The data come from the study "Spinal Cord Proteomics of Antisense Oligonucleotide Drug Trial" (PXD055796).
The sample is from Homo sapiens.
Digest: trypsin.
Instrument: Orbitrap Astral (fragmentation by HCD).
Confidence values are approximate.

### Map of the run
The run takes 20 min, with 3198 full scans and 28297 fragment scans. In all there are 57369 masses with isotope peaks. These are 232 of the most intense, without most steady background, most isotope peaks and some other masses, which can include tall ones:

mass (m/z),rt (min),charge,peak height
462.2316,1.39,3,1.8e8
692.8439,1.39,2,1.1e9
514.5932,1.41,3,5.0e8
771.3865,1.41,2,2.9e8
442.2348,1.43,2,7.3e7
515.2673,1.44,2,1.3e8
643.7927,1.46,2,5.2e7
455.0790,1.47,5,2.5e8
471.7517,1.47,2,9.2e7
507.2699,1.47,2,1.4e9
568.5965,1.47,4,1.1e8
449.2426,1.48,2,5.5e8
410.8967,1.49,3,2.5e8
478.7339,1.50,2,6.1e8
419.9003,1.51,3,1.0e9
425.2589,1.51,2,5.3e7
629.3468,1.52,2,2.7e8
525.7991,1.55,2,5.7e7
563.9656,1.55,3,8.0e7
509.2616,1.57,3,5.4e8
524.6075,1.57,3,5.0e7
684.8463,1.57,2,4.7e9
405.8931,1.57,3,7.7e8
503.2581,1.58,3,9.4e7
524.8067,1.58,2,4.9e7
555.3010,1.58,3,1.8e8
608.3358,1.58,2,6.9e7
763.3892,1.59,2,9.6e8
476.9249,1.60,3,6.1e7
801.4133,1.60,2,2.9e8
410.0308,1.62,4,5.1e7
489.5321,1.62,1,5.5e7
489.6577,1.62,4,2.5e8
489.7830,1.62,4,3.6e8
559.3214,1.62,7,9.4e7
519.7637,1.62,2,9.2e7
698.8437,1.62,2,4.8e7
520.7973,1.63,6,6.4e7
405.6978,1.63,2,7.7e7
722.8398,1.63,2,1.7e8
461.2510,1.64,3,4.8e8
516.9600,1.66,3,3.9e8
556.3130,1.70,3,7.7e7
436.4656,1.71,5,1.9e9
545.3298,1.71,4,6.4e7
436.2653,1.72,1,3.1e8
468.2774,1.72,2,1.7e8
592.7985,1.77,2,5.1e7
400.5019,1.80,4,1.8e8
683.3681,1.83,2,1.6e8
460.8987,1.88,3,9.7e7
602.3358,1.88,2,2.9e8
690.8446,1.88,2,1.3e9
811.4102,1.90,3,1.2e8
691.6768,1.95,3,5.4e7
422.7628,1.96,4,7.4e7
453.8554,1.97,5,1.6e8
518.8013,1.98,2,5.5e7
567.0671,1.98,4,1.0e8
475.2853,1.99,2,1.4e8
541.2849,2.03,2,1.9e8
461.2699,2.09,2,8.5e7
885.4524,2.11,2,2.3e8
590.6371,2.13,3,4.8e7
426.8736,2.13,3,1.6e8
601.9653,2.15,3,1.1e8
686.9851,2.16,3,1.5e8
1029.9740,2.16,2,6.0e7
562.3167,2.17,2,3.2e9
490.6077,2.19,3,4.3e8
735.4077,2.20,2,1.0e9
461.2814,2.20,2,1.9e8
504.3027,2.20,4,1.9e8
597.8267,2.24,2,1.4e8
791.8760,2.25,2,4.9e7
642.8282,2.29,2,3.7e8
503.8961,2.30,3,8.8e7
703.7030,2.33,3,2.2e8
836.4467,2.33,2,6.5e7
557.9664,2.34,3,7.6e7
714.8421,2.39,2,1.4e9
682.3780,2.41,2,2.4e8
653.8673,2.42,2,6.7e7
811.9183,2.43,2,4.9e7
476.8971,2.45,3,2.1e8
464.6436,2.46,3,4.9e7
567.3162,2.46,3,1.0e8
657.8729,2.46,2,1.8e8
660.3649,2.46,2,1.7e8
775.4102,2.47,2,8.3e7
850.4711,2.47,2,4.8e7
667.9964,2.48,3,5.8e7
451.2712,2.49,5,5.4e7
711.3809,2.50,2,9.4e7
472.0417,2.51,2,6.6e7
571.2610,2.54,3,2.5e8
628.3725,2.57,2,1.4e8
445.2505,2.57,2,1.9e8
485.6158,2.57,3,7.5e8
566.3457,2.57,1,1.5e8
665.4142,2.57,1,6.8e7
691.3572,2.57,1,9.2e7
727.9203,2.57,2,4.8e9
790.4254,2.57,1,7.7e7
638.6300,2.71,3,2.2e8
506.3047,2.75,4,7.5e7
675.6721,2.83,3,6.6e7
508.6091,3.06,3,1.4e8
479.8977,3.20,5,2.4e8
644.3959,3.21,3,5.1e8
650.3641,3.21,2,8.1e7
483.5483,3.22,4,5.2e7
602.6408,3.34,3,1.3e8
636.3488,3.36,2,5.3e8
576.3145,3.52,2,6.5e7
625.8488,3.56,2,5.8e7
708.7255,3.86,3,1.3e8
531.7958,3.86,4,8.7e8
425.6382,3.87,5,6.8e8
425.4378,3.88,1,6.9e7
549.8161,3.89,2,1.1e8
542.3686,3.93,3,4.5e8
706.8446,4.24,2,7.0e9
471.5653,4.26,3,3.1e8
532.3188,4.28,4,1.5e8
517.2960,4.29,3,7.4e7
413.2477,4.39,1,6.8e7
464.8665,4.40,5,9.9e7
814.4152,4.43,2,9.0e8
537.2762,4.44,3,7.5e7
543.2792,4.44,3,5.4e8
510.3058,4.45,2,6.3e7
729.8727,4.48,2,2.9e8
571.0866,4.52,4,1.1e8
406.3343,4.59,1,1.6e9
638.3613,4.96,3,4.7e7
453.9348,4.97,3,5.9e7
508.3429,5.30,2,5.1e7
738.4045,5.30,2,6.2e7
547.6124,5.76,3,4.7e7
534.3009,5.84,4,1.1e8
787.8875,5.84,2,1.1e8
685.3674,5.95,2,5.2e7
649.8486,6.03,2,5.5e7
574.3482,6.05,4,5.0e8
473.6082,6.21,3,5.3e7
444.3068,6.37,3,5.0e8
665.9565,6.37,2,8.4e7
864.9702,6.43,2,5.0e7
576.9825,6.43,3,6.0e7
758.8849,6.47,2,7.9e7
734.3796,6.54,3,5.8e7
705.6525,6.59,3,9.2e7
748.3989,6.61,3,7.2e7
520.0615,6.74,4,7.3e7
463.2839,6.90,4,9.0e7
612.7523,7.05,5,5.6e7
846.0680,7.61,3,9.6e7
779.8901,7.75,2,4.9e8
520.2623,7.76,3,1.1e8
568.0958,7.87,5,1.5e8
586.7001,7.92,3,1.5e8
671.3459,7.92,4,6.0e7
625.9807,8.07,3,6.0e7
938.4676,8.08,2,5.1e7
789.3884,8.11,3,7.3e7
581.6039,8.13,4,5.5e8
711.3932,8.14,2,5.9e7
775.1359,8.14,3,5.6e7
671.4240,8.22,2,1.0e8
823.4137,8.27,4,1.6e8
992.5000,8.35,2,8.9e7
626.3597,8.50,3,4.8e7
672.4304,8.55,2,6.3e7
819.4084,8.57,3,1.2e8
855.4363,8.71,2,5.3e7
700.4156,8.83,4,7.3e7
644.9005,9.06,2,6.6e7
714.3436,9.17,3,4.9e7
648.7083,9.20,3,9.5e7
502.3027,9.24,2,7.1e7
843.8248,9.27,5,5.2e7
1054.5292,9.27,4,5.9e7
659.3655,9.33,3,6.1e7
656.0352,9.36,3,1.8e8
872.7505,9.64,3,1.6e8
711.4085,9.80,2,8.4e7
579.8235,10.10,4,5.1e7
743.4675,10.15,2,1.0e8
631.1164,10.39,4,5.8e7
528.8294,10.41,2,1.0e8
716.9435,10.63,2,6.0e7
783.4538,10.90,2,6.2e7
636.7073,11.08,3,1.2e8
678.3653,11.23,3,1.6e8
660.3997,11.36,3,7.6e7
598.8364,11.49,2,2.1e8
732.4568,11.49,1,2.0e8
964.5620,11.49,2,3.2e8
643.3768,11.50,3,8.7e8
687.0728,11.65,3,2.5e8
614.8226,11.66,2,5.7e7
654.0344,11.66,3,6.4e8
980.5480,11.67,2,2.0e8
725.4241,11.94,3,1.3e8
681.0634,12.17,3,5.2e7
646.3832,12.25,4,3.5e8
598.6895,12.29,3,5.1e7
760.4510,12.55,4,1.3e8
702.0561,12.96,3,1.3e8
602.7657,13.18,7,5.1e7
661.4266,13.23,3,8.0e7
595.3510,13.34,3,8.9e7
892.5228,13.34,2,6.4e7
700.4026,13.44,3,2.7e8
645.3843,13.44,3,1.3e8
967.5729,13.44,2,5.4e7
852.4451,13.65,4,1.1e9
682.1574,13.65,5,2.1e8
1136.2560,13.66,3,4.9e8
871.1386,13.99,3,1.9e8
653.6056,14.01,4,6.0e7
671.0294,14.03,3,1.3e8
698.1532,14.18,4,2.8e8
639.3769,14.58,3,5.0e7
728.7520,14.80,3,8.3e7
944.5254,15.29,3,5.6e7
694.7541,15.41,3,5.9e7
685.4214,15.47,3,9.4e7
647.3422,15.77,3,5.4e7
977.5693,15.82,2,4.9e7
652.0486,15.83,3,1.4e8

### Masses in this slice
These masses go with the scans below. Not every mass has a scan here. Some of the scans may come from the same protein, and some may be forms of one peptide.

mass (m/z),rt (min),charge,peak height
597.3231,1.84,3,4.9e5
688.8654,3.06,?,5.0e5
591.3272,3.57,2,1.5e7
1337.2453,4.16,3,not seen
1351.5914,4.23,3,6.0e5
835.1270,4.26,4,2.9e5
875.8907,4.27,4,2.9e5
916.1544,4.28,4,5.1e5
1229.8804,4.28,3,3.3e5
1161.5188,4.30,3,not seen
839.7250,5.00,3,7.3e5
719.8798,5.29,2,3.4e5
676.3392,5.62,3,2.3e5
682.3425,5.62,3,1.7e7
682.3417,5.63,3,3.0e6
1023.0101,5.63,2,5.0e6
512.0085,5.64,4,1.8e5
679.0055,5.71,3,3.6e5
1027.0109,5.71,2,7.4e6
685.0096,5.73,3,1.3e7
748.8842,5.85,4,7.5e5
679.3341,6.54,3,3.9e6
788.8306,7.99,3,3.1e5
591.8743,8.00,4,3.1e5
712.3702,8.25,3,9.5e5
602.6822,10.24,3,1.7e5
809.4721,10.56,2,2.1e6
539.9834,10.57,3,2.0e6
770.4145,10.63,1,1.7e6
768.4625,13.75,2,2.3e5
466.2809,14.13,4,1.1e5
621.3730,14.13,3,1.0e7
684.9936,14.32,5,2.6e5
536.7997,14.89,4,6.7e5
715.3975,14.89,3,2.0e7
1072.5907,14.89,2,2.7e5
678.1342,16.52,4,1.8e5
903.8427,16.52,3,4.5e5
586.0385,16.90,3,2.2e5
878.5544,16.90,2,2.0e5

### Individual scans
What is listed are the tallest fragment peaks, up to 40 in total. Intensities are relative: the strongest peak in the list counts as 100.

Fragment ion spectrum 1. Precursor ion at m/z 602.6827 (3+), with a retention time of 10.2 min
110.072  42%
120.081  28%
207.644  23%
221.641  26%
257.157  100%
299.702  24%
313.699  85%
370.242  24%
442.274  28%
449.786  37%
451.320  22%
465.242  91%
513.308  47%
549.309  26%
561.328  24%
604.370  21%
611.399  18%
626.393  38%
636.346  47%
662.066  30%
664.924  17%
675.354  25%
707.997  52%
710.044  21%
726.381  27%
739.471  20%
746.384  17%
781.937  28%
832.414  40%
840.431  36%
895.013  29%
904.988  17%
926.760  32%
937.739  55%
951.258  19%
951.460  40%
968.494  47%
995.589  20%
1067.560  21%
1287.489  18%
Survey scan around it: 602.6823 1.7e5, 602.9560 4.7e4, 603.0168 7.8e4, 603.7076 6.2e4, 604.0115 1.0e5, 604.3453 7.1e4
Ion assignments:
| m/z | ion |
|---|---|
| 549.309 | y4 |
| 636.346 | y5 +S |
| 840.431 | y7 +GF |
| 968.494 | y8 +Q |
| 1067.560 | y9 +V |
| 442.274 | b1 +(tmtpro)-H |
| 221.641 | b1²⁺ |
| 513.308 | b2 +A |
| 257.157 | b2²⁺ |
| 626.393 | b3 +L |
| 313.699 | b3²⁺ |
| 739.471 | b4 +I |
| 370.242 | b4²⁺ |
| 951.460 | y8-NH3 |
| 110.072 | Imm-H |
| 120.081 | Imm-F |
Candidates:
1. (tmtpro)-HALIVQGFSFLNR | 99%

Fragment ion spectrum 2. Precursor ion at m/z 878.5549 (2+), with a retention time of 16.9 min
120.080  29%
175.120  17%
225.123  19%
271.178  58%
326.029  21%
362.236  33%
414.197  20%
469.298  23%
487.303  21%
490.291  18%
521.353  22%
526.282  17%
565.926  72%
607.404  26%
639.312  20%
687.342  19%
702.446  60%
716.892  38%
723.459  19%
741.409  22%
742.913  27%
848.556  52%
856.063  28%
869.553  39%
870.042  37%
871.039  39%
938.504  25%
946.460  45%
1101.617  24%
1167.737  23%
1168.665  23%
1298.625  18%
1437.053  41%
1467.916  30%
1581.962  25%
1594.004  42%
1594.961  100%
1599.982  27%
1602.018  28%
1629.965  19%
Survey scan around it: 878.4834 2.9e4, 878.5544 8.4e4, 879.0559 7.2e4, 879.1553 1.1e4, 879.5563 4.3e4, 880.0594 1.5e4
Ion assignments:
| m/z | ion |
|---|---|
| 175.120 | y1 +R |
| 487.303 | y4 +QAL |
| 1167.737 | y10 |
| 362.236 | b1 +(tmtpro)-G |
| 490.291 | b2 +Q |
| 702.446 | b4 +VL |
| 1581.962 | b12 |
| 271.178 | y2-NH3 |
| 869.553 | precursor-H2O²⁺ |
| 870.042 | precursor-NH3²⁺ |
Candidates:
1. (tmtpro)-GQVLILLVEQALR | 98%

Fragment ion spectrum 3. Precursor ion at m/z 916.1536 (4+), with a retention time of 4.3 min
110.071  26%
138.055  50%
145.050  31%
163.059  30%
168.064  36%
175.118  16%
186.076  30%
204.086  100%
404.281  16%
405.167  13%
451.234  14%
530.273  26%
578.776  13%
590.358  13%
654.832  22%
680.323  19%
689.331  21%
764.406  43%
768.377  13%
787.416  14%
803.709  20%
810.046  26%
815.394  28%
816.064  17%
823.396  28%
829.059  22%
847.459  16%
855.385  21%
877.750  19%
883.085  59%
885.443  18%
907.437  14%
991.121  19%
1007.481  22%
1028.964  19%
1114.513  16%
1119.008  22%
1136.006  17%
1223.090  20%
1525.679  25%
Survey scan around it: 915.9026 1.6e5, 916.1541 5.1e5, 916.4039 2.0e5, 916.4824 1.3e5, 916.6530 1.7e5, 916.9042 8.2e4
Ion assignments:
| m/z | ion |
|---|---|
| 175.118 | y1 +R |
| 847.459 | y7 |
| 1007.481 | y8 +C(cam) |
| 764.406 | b5 |
| 451.234 | b6²⁺ +H |
| 530.273 | b8²⁺ +TG |
| 1525.679 | y13-H2O |
| 578.776 | b9-NH3²⁺ |
| 855.385 | b13-NH3²⁺ |
| 138.055 | HexNAc fragment |
| 168.064 | HexNAc-2H2O |
| 186.076 | HexNAc-H2O |
| 204.086 | HexNAc |
| 815.394 | Y0³⁺ |
| 883.085 | Y1³⁺ |
| 110.071 | Imm-H |
Candidates:
1. (tmtpro)-SDAVSHTGN(HexNAc2Hex5)YTC(cam)EVTELTR isolated at M+1 | 90%

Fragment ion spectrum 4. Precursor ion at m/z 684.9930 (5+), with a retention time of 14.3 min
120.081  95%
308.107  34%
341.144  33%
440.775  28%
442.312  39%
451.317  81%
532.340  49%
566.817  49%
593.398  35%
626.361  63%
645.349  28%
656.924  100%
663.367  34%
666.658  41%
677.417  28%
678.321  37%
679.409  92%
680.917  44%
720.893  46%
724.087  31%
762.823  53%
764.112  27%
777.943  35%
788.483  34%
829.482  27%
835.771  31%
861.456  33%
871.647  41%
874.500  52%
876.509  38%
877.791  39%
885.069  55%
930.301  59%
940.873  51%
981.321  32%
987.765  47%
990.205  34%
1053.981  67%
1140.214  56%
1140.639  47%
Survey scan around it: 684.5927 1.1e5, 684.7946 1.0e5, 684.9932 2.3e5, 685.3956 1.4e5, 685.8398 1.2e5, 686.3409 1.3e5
Ion assignments:
| m/z | ion |
|---|---|
| 451.317 | y1 +K(tmtpro) |
| 442.312 | y2²⁺ +K(tmtpro) |
| 656.924 | y6²⁺ |
| 532.340 | b2 +(tmtpro)-NL |
| 679.409 | b3 +F |
| 341.144 | int PEN |
| 120.081 | Imm-F |
Candidates:
1. (tmtpro)-NLFPENLVQAC(cam)FQQIQTVTK(tmtpro)K(tmtpro) isolated at M+2 | 85%

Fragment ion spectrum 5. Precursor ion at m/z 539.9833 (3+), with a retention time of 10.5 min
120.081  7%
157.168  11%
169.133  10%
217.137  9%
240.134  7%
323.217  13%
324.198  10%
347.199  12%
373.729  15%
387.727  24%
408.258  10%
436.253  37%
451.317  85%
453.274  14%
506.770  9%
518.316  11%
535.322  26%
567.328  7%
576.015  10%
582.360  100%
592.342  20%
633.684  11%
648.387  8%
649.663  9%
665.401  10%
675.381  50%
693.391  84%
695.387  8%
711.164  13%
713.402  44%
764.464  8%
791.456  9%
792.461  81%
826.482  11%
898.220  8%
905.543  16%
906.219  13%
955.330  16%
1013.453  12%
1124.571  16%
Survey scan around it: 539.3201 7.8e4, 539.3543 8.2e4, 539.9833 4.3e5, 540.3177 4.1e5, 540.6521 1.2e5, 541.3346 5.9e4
Ion assignments:
| m/z | ion |
|---|---|
| 451.317 | y1 +K(tmtpro) |
| 582.360 | y2 +M |
| 713.402 | y3 +M |
| 826.482 | y4 +I |
| 436.253 | b1 +(tmtpro)-M |
| 535.322 | b2 +V |
| 592.342 | b3 +G |
| 693.391 | b4 +T |
| 792.461 | b5 +V |
| 905.543 | b6 +I |
| 695.387 | y3-H2O |
| 675.381 | b4-H2O |
| 408.258 | a1 |
| 764.464 | a5 |
Candidates:
1. (tmtpro)-MVGTVIMMK(tmtpro) | 99%

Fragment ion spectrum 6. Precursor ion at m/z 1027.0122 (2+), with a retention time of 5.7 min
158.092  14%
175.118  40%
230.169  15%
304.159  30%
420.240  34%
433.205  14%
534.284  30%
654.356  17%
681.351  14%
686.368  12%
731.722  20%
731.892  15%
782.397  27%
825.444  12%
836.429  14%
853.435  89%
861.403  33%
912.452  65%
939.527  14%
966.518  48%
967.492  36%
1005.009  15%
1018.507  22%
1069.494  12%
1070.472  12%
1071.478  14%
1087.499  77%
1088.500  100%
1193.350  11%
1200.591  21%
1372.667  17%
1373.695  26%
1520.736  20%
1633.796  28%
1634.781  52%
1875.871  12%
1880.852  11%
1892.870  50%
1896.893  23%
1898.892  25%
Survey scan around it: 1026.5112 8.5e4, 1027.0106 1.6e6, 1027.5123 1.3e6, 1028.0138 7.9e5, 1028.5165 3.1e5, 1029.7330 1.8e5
Ion assignments:
| m/z | ion |
|---|---|
| 175.118 | y1 +R |
| 304.159 | y2 +E |
| 433.205 | y3 +E |
| 861.403 | y8 |
| 1087.499 | y10 +PE |
| 1200.591 | y11 +I |
| 1372.667 | y13 +TA |
| 420.240 | b1 +(tmtpro)-D |
| 534.284 | b2 +N |
| 681.351 | b3 +F |
| 782.397 | b4 +T |
| 853.435 | b5 +A |
| 966.518 | b6 +I |
| 158.092 | y1-NH3 |
| 1069.494 | y10-H2O |
| 1070.472 | y10-NH3 |
| 825.444 | a5 |
| 1071.478 | y10-NH3 iso1 |
| 1088.500 | y10 iso1 |
Candidates:
1. (tmtpro)-DNFTAIPEGTNGVEER | 99%

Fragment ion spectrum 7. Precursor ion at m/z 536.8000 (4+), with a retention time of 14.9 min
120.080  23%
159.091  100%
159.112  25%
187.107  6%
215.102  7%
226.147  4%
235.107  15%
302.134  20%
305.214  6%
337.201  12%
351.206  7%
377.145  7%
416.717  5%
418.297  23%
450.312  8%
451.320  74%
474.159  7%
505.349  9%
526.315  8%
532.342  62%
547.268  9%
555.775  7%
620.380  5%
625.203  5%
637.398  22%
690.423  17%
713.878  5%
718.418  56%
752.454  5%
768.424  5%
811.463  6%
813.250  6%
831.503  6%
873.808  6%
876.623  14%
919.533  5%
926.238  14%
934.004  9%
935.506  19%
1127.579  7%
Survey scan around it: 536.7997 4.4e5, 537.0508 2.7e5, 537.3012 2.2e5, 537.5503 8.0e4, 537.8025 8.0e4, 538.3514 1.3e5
Ion assignments:
| m/z | ion |
|---|---|
| 451.320 | y1 +K(tmtpro) |
| 637.398 | y2 +W |
| 1127.579 | y6 |
| 713.878 | y9²⁺ +LSV |
| 418.297 | b1 +(tmtpro)-L |
| 532.342 | b2 +N |
| 718.418 | b3 +W |
| 831.503 | b4 +L |
| 555.775 | y6-NH3²⁺ |
| 690.423 | a3 |
| 159.112 | int SV-CO |
| 187.107 | int SV |
| 215.102 | int VD |
| 302.134 | int SVD |
| 377.145 | int DFN |
| 120.080 | Imm-F |
| 159.091 | Imm-W |
| 305.214 | intact tag |
Candidates:
1. (tmtpro)-LNWLSVDFNNWK(tmtpro) | 99%

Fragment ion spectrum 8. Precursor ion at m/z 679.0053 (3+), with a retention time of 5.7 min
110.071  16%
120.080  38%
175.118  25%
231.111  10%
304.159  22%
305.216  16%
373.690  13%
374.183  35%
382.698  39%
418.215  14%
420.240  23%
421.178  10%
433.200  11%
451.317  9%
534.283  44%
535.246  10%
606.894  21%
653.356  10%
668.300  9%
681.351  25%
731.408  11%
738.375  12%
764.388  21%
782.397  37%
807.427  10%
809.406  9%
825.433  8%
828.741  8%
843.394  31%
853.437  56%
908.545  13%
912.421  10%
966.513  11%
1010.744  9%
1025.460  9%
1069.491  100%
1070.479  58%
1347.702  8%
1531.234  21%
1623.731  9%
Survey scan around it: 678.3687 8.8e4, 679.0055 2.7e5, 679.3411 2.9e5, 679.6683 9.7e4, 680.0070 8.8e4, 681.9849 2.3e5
Compared with scan 6, this peptide measures about 18.02 Da lighter. The peaks in common include that scan's b2, b3, b4, b5, b6, y1, y2 and y3. Shifted by that mass: scan 6's y8 to 843.394, y10 to 1069.491.
Ion assignments:
| m/z | ion |
|---|---|
| 175.118 | y1 +R |
| 304.159 | y2 +E |
| 433.200 | y3 +E |
| 843.394 | y8 |
| 1069.491 | y10 +PE |
| 535.246 | y10²⁺ |
| 420.240 | b1 +(tmtpro)-D |
| 534.283 | b2 +N |
| 681.351 | b3 +F |
| 782.397 | b4 +T |
| 853.437 | b5 +A |
| 966.513 | b6 +I |
| 764.388 | b4-H2O |
| 653.356 | a3 |
| 825.433 | a5 |
| 120.080 | Imm-F |
Candidates:
1. (tmtpro)-DNFTAIPEGT(-h2o)NGVEER | 55%
2. (tmtpro)-DNFTAIPEGTNGVE(-h2o)ER | 20%
Too few site-determining ions to place the modification firmly.

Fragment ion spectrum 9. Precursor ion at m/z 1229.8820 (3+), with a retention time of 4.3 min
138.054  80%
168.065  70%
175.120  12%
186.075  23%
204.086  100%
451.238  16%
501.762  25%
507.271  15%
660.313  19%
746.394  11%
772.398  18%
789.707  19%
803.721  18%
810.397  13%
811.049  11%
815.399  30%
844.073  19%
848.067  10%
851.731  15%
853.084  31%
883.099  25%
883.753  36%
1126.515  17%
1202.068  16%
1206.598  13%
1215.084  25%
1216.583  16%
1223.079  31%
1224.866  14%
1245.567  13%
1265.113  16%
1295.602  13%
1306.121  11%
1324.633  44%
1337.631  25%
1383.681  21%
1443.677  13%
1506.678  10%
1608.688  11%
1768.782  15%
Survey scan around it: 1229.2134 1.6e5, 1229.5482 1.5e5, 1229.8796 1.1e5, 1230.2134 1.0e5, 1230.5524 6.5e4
Ion assignments:
| m/z | ion |
|---|---|
| 175.120 | y1 +R |
| 507.271 | b2 +(tmtpro)-SD |
| 451.238 | b6²⁺ |
| 501.762 | b7²⁺ +T |
| 746.394 | b5-H2O |
| 660.313 | b10-NH3²⁺ |
| 1126.515 | b18-H2O²⁺ |
| 138.054 | HexNAc fragment |
| 168.065 | HexNAc-2H2O |
| 186.075 | HexNAc-H2O |
| 204.086 | HexNAc |
| 815.399 | Y0³⁺ |
| 883.099 | Y1³⁺ |
| 1506.678 | Y3²⁺ |
Candidates:
1. (tmtpro)-SDAVSHTGNYTC(cam)EVTELTR, glycosylated (about 1241 Da of glycan, composition uncertain), taking the precursor as the M+2 isotope peak | 90%

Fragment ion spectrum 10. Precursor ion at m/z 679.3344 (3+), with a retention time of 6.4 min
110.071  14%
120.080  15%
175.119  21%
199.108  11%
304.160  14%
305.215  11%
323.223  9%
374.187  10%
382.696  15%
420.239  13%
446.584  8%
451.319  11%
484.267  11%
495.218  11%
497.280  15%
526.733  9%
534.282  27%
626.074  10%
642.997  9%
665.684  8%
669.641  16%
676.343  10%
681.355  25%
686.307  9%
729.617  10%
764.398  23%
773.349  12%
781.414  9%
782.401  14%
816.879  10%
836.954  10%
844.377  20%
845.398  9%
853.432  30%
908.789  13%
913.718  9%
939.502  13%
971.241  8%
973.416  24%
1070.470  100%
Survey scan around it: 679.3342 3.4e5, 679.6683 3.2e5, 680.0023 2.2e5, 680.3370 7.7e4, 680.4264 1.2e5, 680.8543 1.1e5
Against scan 6, the neutral mass is about 17.03 Da lighter. The peaks in common include that scan's b1, b2, b3, b4, b5, y1 and y2. Moved by the same mass: scan 6's y8 to 844.377, y10 to 1070.470.
Ion assignments:
| m/z | ion |
|---|---|
| 175.119 | y1 +R |
| 304.160 | y2 +E |
| 686.307 | y6 |
| 844.377 | y8 +GT |
| 973.416 | y9 +E |
| 1070.470 | y10 +P |
| 420.239 | b1 +(tmtpro)-D |
| 534.282 | b2 +N |
| 681.355 | b3 +F |
| 782.401 | b4 +T |
| 853.432 | b5 +A |
| 526.733 | y10-H2O²⁺ |
| 120.080 | Imm-F |
| 305.215 | intact tag |
Candidates:
1. (tmtpro)-DNFTAIPEGTN(-nh3)GVEER | 70%

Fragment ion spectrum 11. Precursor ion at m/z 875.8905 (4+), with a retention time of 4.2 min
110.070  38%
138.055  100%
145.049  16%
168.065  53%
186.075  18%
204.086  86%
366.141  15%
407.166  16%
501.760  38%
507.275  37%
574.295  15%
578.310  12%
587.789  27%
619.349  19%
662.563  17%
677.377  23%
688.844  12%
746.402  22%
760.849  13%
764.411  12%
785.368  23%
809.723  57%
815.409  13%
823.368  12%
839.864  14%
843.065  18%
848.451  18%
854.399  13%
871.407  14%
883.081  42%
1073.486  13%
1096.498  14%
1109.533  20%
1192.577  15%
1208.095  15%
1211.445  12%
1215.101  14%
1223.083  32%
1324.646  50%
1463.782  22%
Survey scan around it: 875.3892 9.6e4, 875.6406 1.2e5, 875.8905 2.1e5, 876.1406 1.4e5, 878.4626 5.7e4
Ion assignments:
| m/z | ion |
|---|---|
| 619.349 | y5 |
| 507.275 | b2 +(tmtpro)-SD |
| 578.310 | b3 +A |
| 677.377 | b4 +V |
| 764.411 | b5 +S |
| 501.760 | b7²⁺ +HT |
| 746.402 | b5-H2O |
| 138.055 | HexNAc fragment |
| 168.065 | HexNAc-2H2O |
| 186.075 | HexNAc-H2O |
| 204.086 | HexNAc |
| 366.141 | HexHexNAc |
| 662.563 | Y1⁴⁺ |
| 815.409 | Y0³⁺ |
| 883.081 | Y1³⁺ |
| 110.070 | Imm-H |
Candidates:
1. (tmtpro)-SDAVSHTGN(HexNAc2Hex4)YTC(cam)EVTELTR isolated at M+2 | 90%

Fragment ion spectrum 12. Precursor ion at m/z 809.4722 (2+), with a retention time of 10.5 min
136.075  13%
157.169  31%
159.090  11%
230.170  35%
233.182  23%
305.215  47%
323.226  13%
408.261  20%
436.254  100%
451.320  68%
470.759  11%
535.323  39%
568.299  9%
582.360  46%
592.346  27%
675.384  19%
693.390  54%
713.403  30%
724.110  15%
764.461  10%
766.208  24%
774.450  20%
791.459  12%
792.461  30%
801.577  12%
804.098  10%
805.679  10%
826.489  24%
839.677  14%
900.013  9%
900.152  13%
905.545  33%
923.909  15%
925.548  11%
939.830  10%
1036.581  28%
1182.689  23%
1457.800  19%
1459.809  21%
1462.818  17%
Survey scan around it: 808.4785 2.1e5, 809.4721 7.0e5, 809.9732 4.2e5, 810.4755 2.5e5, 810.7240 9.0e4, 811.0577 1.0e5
Same neutral mass as scan 5, in a different charge state and at about the same time. Recurring here: scan 5's b3, b4, b5, b6, y1, y2, y3 and y4.
Ion assignments:
| m/z | ion |
|---|---|
| 451.320 | y1 +K(tmtpro) |
| 582.360 | y2 +M |
| 713.403 | y3 +M |
| 826.489 | y4 +I |
| 925.548 | y5 +V |
| 1182.689 | y8 +VGT |
| 436.254 | b1 +(tmtpro)-M |
| 535.323 | b2 +V |
| 592.346 | b3 +G |
| 693.390 | b4 +T |
| 792.461 | b5 +V |
| 905.545 | b6 +I |
| 1036.581 | b7 +M |
| 675.384 | b4-H2O |
| 774.450 | b5-H2O |
| 408.261 | a1 |
| 764.461 | a5 |
| 305.215 | intact tag |
Candidates:
1. (tmtpro)-MVGTVIMMK(tmtpro) | 99%

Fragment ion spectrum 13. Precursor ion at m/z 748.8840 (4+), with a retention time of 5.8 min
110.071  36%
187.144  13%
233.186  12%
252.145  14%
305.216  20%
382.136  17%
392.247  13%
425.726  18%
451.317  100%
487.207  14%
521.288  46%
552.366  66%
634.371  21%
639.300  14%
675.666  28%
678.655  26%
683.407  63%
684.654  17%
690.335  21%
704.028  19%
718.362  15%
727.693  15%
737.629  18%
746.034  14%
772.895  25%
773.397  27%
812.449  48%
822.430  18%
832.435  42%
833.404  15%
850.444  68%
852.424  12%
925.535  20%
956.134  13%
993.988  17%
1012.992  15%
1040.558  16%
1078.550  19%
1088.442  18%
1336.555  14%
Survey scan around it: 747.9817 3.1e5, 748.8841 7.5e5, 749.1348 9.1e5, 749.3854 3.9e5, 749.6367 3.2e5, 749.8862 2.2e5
Ion assignments:
| m/z | ion |
|---|---|
| 451.317 | y1 +K(tmtpro) |
| 552.366 | y2 +T |
| 683.407 | y3 +M |
| 812.449 | y4 +E |
| 925.535 | y5 +I |
| 1040.558 | y6 +D |
| 392.247 | b1 +(tmtpro)-S |
| 521.288 | b2 +E |
| 634.371 | b3 +L |
| 850.444 | b5 +DT |
| 1078.550 | b7 +ID |
| 727.693 | b16³⁺ |
| 772.895 | y10-H2O²⁺ |
| 773.397 | y10-NH3²⁺ |
| 832.435 | b5-H2O |
| 382.136 | int HED |
| 110.071 | Imm-H |
| 305.216 | intact tag |
Candidates:
1. (tmtpro)-SELDTIDSQHR(cit)VHEDIEMTK(tmtpro) | 85%

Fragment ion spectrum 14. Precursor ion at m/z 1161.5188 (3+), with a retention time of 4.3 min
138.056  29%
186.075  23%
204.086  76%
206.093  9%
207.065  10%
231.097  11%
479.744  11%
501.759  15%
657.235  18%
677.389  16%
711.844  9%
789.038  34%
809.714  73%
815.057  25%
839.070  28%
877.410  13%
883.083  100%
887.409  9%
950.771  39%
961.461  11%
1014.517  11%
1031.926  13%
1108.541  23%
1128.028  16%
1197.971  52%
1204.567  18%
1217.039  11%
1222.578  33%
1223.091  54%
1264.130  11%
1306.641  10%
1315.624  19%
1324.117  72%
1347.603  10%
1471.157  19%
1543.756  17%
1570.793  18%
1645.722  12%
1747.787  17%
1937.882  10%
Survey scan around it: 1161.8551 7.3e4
Ion assignments:
| m/z | ion |
|---|---|
| 1108.541 | y9 |
| 1937.882 | y17 |
| 677.389 | b4 |
| 501.759 | b7²⁺ +SHT |
| 138.056 | HexNAc fragment |
| 186.075 | HexNAc-H2O |
| 204.086 | HexNAc |
| 883.083 | Y1³⁺ |
| 950.771 | Y2³⁺ |
| 1222.578 | Y0²⁺ |
| 1324.117 | Y1²⁺ |
| 231.097 | int TE |
Candidates:
1. (tmtpro)-SDAVSHTGNYTC(cam)EVTELTR, glycosylated (about 1038 Da of glycan, composition uncertain) | 90%

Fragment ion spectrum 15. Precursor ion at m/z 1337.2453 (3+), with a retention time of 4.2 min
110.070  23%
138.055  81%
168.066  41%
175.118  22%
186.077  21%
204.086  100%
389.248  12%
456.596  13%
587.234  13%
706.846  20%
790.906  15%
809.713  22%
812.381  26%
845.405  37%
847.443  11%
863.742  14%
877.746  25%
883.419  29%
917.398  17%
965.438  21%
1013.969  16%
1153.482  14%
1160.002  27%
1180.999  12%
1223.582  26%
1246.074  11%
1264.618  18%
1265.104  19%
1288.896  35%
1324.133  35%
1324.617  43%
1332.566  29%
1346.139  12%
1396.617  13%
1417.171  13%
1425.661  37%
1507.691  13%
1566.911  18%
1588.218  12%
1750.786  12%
Ion assignments: none made
Candidates: unknown

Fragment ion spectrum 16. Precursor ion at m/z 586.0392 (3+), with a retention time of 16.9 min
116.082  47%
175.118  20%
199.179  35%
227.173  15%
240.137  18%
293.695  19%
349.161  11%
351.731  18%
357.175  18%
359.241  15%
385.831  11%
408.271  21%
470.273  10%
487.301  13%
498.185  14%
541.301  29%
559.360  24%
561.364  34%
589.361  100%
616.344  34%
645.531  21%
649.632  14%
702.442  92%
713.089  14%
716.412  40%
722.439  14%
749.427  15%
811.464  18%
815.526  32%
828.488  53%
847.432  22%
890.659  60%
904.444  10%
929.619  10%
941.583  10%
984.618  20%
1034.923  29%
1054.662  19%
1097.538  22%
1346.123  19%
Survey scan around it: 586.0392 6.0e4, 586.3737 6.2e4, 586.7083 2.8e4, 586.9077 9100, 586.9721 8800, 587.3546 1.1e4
The same neutral mass as scan 2, in a different charge state and at about the same time. Recurring here: scan 2's b4, y1 and y4.
Ion assignments:
| m/z | ion |
|---|---|
| 175.118 | y1 +R |
| 359.241 | y3 +AL |
| 487.301 | y4 +Q |
| 616.344 | y5 +E |
| 828.488 | y7 +LV |
| 941.583 | y8 +L |
| 1054.662 | y9 +I |
| 589.361 | b3 +(tmtpro)-GQV |
| 702.442 | b4 +L |
| 815.526 | b5 +I |
| 470.273 | y4-NH3 |
| 811.464 | y7-NH3 |
| 561.364 | a3 |
| 357.175 | int VEQ |
Candidates:
1. (tmtpro)-GQVLILLVEQALR | 99%

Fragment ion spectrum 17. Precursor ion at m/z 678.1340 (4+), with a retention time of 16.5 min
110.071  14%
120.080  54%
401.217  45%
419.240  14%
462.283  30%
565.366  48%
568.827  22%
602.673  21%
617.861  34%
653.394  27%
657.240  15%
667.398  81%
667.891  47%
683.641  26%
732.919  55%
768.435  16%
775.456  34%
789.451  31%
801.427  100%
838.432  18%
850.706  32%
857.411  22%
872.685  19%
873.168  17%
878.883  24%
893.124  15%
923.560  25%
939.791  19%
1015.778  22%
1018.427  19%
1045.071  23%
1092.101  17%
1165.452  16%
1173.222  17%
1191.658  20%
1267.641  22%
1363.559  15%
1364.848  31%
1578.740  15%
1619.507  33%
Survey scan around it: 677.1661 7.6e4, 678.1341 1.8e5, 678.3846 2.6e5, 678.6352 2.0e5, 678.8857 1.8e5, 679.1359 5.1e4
Ion assignments:
| m/z | ion |
|---|---|
| 419.240 | y3 +LMR |
| 801.427 | y7 |
| 401.217 | y7²⁺ |
| 923.560 | b6 |
| 462.283 | b6²⁺ |
| 617.861 | b9²⁺ +PDV |
| 667.398 | b10²⁺ +V |
| 732.919 | b11²⁺ +M |
| 789.451 | b12²⁺ +L |
| 110.071 | Imm-H |
| 120.080 | Imm-F |
Candidates:
1. (tmtpro)-LASPIHPDVVMLIAFPGDILMR | 90%

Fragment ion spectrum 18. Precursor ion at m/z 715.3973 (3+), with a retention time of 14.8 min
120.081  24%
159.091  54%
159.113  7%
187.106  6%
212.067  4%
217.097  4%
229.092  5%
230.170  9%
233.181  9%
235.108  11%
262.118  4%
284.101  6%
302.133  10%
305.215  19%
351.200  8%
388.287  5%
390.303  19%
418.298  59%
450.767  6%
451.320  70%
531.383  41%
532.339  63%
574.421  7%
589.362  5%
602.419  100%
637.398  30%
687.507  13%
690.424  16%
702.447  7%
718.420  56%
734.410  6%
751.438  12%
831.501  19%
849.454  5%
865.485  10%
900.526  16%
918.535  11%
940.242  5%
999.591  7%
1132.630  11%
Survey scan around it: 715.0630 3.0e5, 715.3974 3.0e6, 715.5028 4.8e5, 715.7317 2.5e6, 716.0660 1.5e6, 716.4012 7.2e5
The same neutral mass as scan 7, at another charge and at about the same time. The peaks in common include that scan's b1, b2, b3, b4, y1 and y2.
Ion assignments:
| m/z | ion |
|---|---|
| 451.320 | y1 +K(tmtpro) |
| 637.398 | y2 +W |
| 751.438 | y3 +N |
| 865.485 | y4 +N |
| 418.298 | b1 +(tmtpro)-L |
| 532.339 | b2 +N |
| 718.420 | b3 +W |
| 831.501 | b4 +L |
| 918.535 | b5 +S |
| 1132.630 | b7 +VD |
| 734.410 | y3-NH3 |
| 900.526 | b5-H2O |
| 999.591 | b6-H2O |
| 390.303 | a1 |
| 690.424 | a3 |
| 159.113 | int SV-CO |
| 187.106 | int SV |
| 229.092 | int NN |
| 262.118 | int FN |
| 302.133 | int SVD |
| 120.081 | Imm-F |
| 159.091 | Imm-W |
| 305.215 | intact tag |
Candidates:
1. (tmtpro)-LNWLSVDFNNWK(tmtpro) | 99%

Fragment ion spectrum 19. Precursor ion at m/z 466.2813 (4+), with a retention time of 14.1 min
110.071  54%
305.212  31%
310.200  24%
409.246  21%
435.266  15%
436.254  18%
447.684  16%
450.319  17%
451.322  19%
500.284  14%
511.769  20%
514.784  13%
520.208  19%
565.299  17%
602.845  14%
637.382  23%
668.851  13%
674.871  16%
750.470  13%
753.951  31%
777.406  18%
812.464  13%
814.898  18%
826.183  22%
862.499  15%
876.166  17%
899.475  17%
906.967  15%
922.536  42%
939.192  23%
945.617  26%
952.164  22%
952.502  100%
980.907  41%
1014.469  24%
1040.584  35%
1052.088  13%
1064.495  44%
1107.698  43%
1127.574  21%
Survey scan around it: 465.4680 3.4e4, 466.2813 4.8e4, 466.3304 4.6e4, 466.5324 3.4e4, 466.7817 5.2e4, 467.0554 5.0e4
Ion assignments:
| m/z | ion |
|---|---|
| 451.322 | y1 +K(tmtpro) |
| 637.382 | y3 +GE |
| 750.470 | y4 +L |
| 436.254 | b1 +(tmtpro)-M |
| 565.299 | b2 +E |
| 862.499 | b5 +LLA |
| 500.284 | b6²⁺ +H |
| 110.071 | Imm-H |
| 305.212 | intact tag |
Candidates:
1. (tmtpro)-MELLAHLLGEK(tmtpro) | 99%

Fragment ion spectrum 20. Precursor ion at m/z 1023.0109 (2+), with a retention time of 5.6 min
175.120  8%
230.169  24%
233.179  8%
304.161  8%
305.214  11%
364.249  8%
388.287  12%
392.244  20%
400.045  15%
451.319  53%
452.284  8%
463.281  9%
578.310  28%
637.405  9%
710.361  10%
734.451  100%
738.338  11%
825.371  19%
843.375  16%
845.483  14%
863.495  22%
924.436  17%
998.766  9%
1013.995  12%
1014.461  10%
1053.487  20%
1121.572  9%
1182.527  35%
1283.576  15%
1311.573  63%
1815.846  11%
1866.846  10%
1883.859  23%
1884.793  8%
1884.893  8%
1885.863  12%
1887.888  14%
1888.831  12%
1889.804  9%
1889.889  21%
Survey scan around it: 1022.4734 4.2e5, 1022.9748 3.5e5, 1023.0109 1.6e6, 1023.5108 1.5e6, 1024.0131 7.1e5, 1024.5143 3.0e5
Ion assignments:
| m/z | ion |
|---|---|
| 451.319 | y1 +K(tmtpro) |
| 637.405 | y2 +W |
| 734.451 | y3 +P |
| 863.495 | y4 +E |
| 1121.572 | y6 +EE |
| 392.244 | b1 +(tmtpro)-S |
| 463.281 | b2 +A |
| 578.310 | b3 +D |
| 738.338 | b4 +C(cam) |
| 825.371 | b5 +S |
| 924.436 | b6 +V |
| 1053.487 | b7 +E |
| 1182.527 | b8 +E |
| 1311.573 | b9 +E |
| 845.483 | y4-H2O |
| 364.249 | a1 |
| 1283.576 | a9 |
| 1013.995 | precursor-H2O²⁺ |
| 305.214 | intact tag |
Candidates:
1. (tmtpro)-SADC(cam)SVEEEPWK(tmtpro) | 99%

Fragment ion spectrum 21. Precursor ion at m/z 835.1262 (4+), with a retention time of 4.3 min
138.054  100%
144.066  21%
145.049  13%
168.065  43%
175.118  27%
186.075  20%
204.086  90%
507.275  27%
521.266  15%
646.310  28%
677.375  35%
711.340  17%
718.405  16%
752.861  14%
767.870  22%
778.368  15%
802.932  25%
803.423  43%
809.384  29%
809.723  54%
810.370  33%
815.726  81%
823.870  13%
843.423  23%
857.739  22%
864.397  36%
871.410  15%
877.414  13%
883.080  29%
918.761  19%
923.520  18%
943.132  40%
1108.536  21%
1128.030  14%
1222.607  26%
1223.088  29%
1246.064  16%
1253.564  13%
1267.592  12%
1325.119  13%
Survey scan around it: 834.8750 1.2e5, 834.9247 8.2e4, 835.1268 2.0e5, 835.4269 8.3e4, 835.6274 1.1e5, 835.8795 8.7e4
Ion assignments: none made
Candidates: none found

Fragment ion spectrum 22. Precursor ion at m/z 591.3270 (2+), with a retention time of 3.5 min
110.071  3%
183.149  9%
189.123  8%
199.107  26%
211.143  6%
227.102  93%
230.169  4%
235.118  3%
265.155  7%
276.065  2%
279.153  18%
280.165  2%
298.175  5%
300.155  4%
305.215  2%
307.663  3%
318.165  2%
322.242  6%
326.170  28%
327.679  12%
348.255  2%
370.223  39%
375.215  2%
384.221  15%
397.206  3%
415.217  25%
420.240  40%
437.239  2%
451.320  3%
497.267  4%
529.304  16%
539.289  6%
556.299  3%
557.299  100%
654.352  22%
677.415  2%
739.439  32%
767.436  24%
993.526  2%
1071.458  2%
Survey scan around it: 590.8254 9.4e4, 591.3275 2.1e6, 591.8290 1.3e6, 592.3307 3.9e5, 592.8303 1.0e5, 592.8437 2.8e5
Ion assignments:
| m/z | ion |
|---|---|
| 189.123 | y2 +VA |
| 318.165 | y3 +E |
| 415.217 | y4 +P |
| 420.240 | b1 +(tmtpro)-D |
| 557.299 | b2 +H |
| 654.352 | b3 +P |
| 767.436 | b4 +L |
| 384.221 | b4²⁺ |
| 993.526 | b6 +PE |
| 497.267 | b6²⁺ |
| 300.155 | y3-H2O |
| 397.206 | y4-H2O |
| 539.289 | b2-H2O |
| 375.215 | b4-H2O²⁺ |
| 529.304 | a2 |
| 739.439 | a4 |
| 183.149 | int PL-CO |
| 199.107 | int PE-CO |
| 211.143 | int PL |
| 227.102 | int PE |
| 235.118 | int HP |
| 326.170 | int PEV |
| 437.239 | int PLPE |
| 110.071 | Imm-H |
| 305.215 | intact tag |
Candidates:
1. (tmtpro)-DHPLPEVA | 99%

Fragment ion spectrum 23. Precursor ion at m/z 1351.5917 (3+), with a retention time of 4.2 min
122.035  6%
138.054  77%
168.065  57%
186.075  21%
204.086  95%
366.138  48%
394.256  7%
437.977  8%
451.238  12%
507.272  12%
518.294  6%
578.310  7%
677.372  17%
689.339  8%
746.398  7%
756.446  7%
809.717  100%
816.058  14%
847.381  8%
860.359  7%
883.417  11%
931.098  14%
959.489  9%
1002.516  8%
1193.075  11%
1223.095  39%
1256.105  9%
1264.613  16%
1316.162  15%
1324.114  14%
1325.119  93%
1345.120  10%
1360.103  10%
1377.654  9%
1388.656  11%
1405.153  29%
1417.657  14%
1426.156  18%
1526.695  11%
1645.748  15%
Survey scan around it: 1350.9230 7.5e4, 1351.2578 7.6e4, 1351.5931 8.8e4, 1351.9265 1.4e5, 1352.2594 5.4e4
Ion assignments: none made
Candidates: unknown

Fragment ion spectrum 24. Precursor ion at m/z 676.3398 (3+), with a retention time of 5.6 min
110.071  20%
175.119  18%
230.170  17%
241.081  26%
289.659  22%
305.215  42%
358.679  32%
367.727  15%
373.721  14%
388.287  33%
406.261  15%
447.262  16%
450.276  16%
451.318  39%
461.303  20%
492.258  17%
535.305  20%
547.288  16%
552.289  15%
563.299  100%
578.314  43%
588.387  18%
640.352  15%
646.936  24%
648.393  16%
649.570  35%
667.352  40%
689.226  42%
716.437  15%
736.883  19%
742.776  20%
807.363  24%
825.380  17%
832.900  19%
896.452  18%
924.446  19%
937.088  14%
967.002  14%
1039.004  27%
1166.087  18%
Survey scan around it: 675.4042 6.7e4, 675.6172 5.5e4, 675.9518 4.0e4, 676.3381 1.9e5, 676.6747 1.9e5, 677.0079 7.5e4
Ion assignments:
| m/z | ion |
|---|---|
| 451.318 | y1 +K(tmtpro) |
| 367.727 | y3²⁺ +PW |
| 552.289 | y6²⁺ +EE(-h2o)E |
| 578.314 | b3 +(tmtpro)-SAD |
| 825.380 | b5 +C(cam)S |
| 924.446 | b6 +V |
| 807.363 | b5-H2O |
| 896.452 | a6 |
| 305.215 | intact tag |
Candidates:
1. (tmtpro)-SADC(cam)SVEE(-h2o)EPWK(tmtpro) | 15%
2. (tmtpro)-SADC(cam)SVEEE(-h2o)PWK(tmtpro) | 15%
3. (tmtpro)-SADC(cam)SVE(-h2o)EEPWK(tmtpro) | 10%
Too few site-determining ions to place the modification firmly.

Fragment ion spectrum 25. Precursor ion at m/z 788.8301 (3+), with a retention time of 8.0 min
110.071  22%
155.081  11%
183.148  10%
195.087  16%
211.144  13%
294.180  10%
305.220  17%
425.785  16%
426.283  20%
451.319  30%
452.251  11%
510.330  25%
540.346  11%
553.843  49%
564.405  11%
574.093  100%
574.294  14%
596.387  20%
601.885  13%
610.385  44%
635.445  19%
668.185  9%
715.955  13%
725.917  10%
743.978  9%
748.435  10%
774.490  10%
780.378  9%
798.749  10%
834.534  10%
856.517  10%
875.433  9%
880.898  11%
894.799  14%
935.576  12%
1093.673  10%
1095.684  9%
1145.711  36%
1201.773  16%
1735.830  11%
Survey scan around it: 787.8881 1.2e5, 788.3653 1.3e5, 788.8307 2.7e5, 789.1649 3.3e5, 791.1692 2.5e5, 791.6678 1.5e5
Ion assignments:
| m/z | ion |
|---|---|
| 451.319 | y1 +K(tmtpro) |
| 564.405 | y2 +L |
| 635.445 | y3 +A |
| 834.534 | y5 +QA |
| 935.576 | y6 +T |
| 1145.711 | y8 +PL |
| 426.283 | b2²⁺ +(tmtpro)-K(tmtpro)N |
| 510.330 | b4²⁺ +PA |
| 553.843 | b5²⁺ +S |
| 610.385 | b6²⁺ +L |
| 1201.773 | b6-H2O |
| 856.517 | b11-H2O²⁺ |
| 183.148 | int LP-CO |
| 211.144 | int LP |
Candidates:
1. (tmtpro)-K(tmtpro)NPASLPLTQAALK(tmtpro) | 99%

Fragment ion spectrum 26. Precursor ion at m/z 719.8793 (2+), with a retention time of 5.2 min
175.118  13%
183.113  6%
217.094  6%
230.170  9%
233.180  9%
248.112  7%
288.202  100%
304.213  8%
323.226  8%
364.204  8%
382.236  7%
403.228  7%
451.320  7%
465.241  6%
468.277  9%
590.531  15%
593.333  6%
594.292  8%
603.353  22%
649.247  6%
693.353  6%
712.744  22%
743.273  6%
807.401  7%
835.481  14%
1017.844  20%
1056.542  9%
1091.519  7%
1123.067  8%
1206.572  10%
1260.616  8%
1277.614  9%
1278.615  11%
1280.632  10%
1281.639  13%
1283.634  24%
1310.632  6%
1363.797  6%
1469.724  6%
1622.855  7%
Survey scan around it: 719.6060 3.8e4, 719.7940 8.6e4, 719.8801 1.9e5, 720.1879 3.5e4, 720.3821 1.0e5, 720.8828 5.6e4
Ion assignments:
| m/z | ion |
|---|---|
| 175.118 | y1 +R |
| 288.202 | y2 +L |
| 403.228 | y3 +D |
| 465.241 | b1 +(tmtpro)-C(cam) |
| 594.292 | b2 +E |
| 693.353 | b3 +V |
Candidates:
1. (tmtpro)-C(cam)EVETLDLR | 99%

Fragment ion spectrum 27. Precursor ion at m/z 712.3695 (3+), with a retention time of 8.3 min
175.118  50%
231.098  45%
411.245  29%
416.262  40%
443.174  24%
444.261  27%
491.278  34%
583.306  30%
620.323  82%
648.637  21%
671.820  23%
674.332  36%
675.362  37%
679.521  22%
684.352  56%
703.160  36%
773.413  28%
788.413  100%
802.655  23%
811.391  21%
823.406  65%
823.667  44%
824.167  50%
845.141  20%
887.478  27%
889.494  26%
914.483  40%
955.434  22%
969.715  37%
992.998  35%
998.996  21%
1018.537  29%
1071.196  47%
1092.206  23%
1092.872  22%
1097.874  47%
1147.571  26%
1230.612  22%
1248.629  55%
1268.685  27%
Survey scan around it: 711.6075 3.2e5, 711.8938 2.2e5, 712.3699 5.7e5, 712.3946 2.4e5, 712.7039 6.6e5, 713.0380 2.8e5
Ion assignments:
| m/z | ion |
|---|---|
| 175.118 | y1 +R |
| 416.262 | y4 +GLA |
| 675.362 | y6 +C(cam)V |
| 889.494 | y8 +TL |
| 1018.537 | y9 +E |
| 1147.571 | y10 +E |
| 1248.629 | y11 +T |
| 491.278 | b2 +(tmtpro)-GE |
| 620.323 | b3 +E |
| 788.413 | b5 +PA |
| 887.478 | b6 +V |
| 1230.612 | y11-H2O |
Candidates:
1. (tmtpro)-GEEPAVTEETLC(cam)VGLAR | 99%

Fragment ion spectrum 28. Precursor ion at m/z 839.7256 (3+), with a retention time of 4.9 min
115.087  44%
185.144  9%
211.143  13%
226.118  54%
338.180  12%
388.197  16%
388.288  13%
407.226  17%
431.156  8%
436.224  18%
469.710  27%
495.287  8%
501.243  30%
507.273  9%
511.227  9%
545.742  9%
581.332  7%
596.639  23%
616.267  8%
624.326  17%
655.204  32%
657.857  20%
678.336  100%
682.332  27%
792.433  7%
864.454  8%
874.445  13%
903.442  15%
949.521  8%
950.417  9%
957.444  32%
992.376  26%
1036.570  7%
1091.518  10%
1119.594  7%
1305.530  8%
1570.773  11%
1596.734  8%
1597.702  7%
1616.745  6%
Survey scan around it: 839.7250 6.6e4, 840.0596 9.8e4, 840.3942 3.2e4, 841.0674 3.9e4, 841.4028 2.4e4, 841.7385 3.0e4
Ion assignments:
| m/z | ion |
|---|---|
| 338.180 | y2 +YR |
| 501.243 | y3 +Y |
| 616.267 | y4 +D |
| 992.376 | y7 +C(cam)TD |
| 1305.530 | y10 +NAQ |
| 507.273 | b2 +(tmtpro)-DS |
| 678.336 | b4 +GN |
| 903.442 | b6 +PQ |
| 1596.734 | y13-H2O |
| 1597.702 | y13-NH3 |
| 495.287 | int PLVNA |
Candidates:
1. (tmtpro)-DSGNPQPLVNAQC(cam)TDDYYR | 90%

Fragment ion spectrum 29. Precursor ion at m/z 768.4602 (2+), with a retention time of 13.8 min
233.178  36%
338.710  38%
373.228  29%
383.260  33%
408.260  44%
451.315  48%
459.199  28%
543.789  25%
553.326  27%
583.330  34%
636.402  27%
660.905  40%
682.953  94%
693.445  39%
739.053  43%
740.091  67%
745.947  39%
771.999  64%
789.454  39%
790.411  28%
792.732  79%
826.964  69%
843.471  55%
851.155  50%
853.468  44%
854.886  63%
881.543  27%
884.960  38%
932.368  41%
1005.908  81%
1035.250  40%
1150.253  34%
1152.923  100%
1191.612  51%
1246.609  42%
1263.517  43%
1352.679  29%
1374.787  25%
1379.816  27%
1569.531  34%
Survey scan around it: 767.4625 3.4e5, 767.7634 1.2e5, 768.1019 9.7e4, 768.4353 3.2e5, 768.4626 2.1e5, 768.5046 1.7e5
Ion assignments:
| m/z | ion |
|---|---|
| 451.315 | y1 +K(tmtpro) |
| 693.445 | y3 +IE |
| 583.330 | b2 +(tmtpro)-MF |
| 843.471 | b4 +FL |
| 408.260 | a1 |
Candidates:
1. (tmtpro)-MFFLIEK(tmtpro) | 80%

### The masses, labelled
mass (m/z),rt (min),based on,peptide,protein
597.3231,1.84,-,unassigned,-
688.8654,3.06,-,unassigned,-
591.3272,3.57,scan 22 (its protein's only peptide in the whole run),(tmtpro)-DHPLPEVA,COX4I1 (rests on one peptide)
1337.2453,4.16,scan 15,unassigned,-
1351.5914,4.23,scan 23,unassigned,-
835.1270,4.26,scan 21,unassigned,-
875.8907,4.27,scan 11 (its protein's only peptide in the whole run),(tmtpro)-SDAVSHTGN(HexNAc2Hex4)YTC(cam)EVTELTR isolated at M+2,CD47 (rests on one peptide)
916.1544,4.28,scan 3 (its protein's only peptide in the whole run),(tmtpro)-SDAVSHTGN(HexNAc2Hex5)YTC(cam)EVTELTR isolated at M+1,CD47 (rests on one peptide)
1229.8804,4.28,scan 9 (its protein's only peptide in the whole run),"(tmtpro)-SDAVSHTGNYTC(cam)EVTELTR plus an N-glycan near 1241 Da; its composition is open, taking the precursor as the M+2 isotope peak",CD47 (rests on one peptide)
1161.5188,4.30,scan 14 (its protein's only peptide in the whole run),(tmtpro)-SDAVSHTGNYTC(cam)EVTELTR carrying about 1038 Da of N-glycan of unsettled composition,CD47 (rests on one peptide)
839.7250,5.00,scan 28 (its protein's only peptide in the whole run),(tmtpro)-DSGNPQPLVNAQC(cam)TDDYYR,TRPV2 (rests on one peptide)
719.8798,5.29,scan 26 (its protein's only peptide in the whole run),(tmtpro)-C(cam)EVETLDLR,ATG2A (rests on one peptide)
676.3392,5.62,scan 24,(tmtpro)-SADC(cam)SVEE(-h2o)EPWK(tmtpro) (only a guess),"SLC1A2, if the peptide is right"
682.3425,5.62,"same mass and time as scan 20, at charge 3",(tmtpro)-SADC(cam)SVEEEPWK(tmtpro),SLC1A2
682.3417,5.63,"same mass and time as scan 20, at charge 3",(tmtpro)-SADC(cam)SVEEEPWK(tmtpro),SLC1A2
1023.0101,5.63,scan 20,(tmtpro)-SADC(cam)SVEEEPWK(tmtpro),SLC1A2
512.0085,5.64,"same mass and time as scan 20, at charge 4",(tmtpro)-SADC(cam)SVEEEPWK(tmtpro),SLC1A2
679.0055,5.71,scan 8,(tmtpro)-DNFTAIPEGT(-h2o)NGVEER (uncertain),"DPYSL3, if the peptide is right"
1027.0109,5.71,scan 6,(tmtpro)-DNFTAIPEGTNGVEER,DPYSL3
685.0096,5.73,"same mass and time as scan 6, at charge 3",(tmtpro)-DNFTAIPEGTNGVEER,DPYSL3
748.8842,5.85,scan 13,(tmtpro)-SELDTIDSQHR(cit)VHEDIEMTK(tmtpro),SLC1A2
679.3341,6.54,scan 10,(tmtpro)-DNFTAIPEGTN(-nh3)GVEER (uncertain),"DPYSL3, if the peptide is right"
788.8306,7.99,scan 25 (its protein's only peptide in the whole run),(tmtpro)-K(tmtpro)NPASLPLTQAALK(tmtpro),TCOF1 (rests on one peptide)
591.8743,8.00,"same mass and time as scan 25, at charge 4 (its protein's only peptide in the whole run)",(tmtpro)-K(tmtpro)NPASLPLTQAALK(tmtpro),TCOF1 (rests on one peptide)
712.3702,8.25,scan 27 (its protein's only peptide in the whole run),(tmtpro)-GEEPAVTEETLC(cam)VGLAR,DPH5 (rests on one peptide)
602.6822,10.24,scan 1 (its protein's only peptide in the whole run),(tmtpro)-HALIVQGFSFLNR,GTF3C3 (rests on one peptide)
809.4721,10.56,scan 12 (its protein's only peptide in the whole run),(tmtpro)-MVGTVIMMK(tmtpro),VSNL1 (rests on one peptide)
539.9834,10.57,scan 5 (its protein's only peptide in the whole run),(tmtpro)-MVGTVIMMK(tmtpro),VSNL1 (rests on one peptide)
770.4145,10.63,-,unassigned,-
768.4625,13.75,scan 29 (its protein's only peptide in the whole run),(tmtpro)-MFFLIEK(tmtpro) (uncertain),"MX2, if the peptide is right (rests on one peptide)"
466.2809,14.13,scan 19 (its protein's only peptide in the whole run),(tmtpro)-MELLAHLLGEK(tmtpro),GSTK1 (rests on one peptide)
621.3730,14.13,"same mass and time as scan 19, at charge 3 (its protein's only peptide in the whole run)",(tmtpro)-MELLAHLLGEK(tmtpro),GSTK1 (rests on one peptide)
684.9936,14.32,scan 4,(tmtpro)-NLFPENLVQAC(cam)FQQIQTVTK(tmtpro)K(tmtpro) isolated at M+2,SLC1A2
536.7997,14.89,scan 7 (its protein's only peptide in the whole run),(tmtpro)-LNWLSVDFNNWK(tmtpro),PTGES3 (rests on one peptide)
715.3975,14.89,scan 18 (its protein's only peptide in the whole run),(tmtpro)-LNWLSVDFNNWK(tmtpro),PTGES3 (rests on one peptide)
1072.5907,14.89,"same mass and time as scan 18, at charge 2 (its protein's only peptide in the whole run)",(tmtpro)-LNWLSVDFNNWK(tmtpro),PTGES3 (rests on one peptide)
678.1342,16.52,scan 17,(tmtpro)-LASPIHPDVVMLIAFPGDILMR,SLC1A2
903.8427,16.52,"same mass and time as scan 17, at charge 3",(tmtpro)-LASPIHPDVVMLIAFPGDILMR,SLC1A2
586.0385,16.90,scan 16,(tmtpro)-GQVLILLVEQALR,NBAS
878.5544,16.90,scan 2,(tmtpro)-GQVLILLVEQALR,NBAS

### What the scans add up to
- Scans 4, 13, 17 and 20: 4 peptides of Excitatory amino acid transporter 2 (SLC1A2, P43004). These scans cover residues 66-87, 174-194, 499-518 and 560-571 of its 574 residues. Scan 24 may belong here too.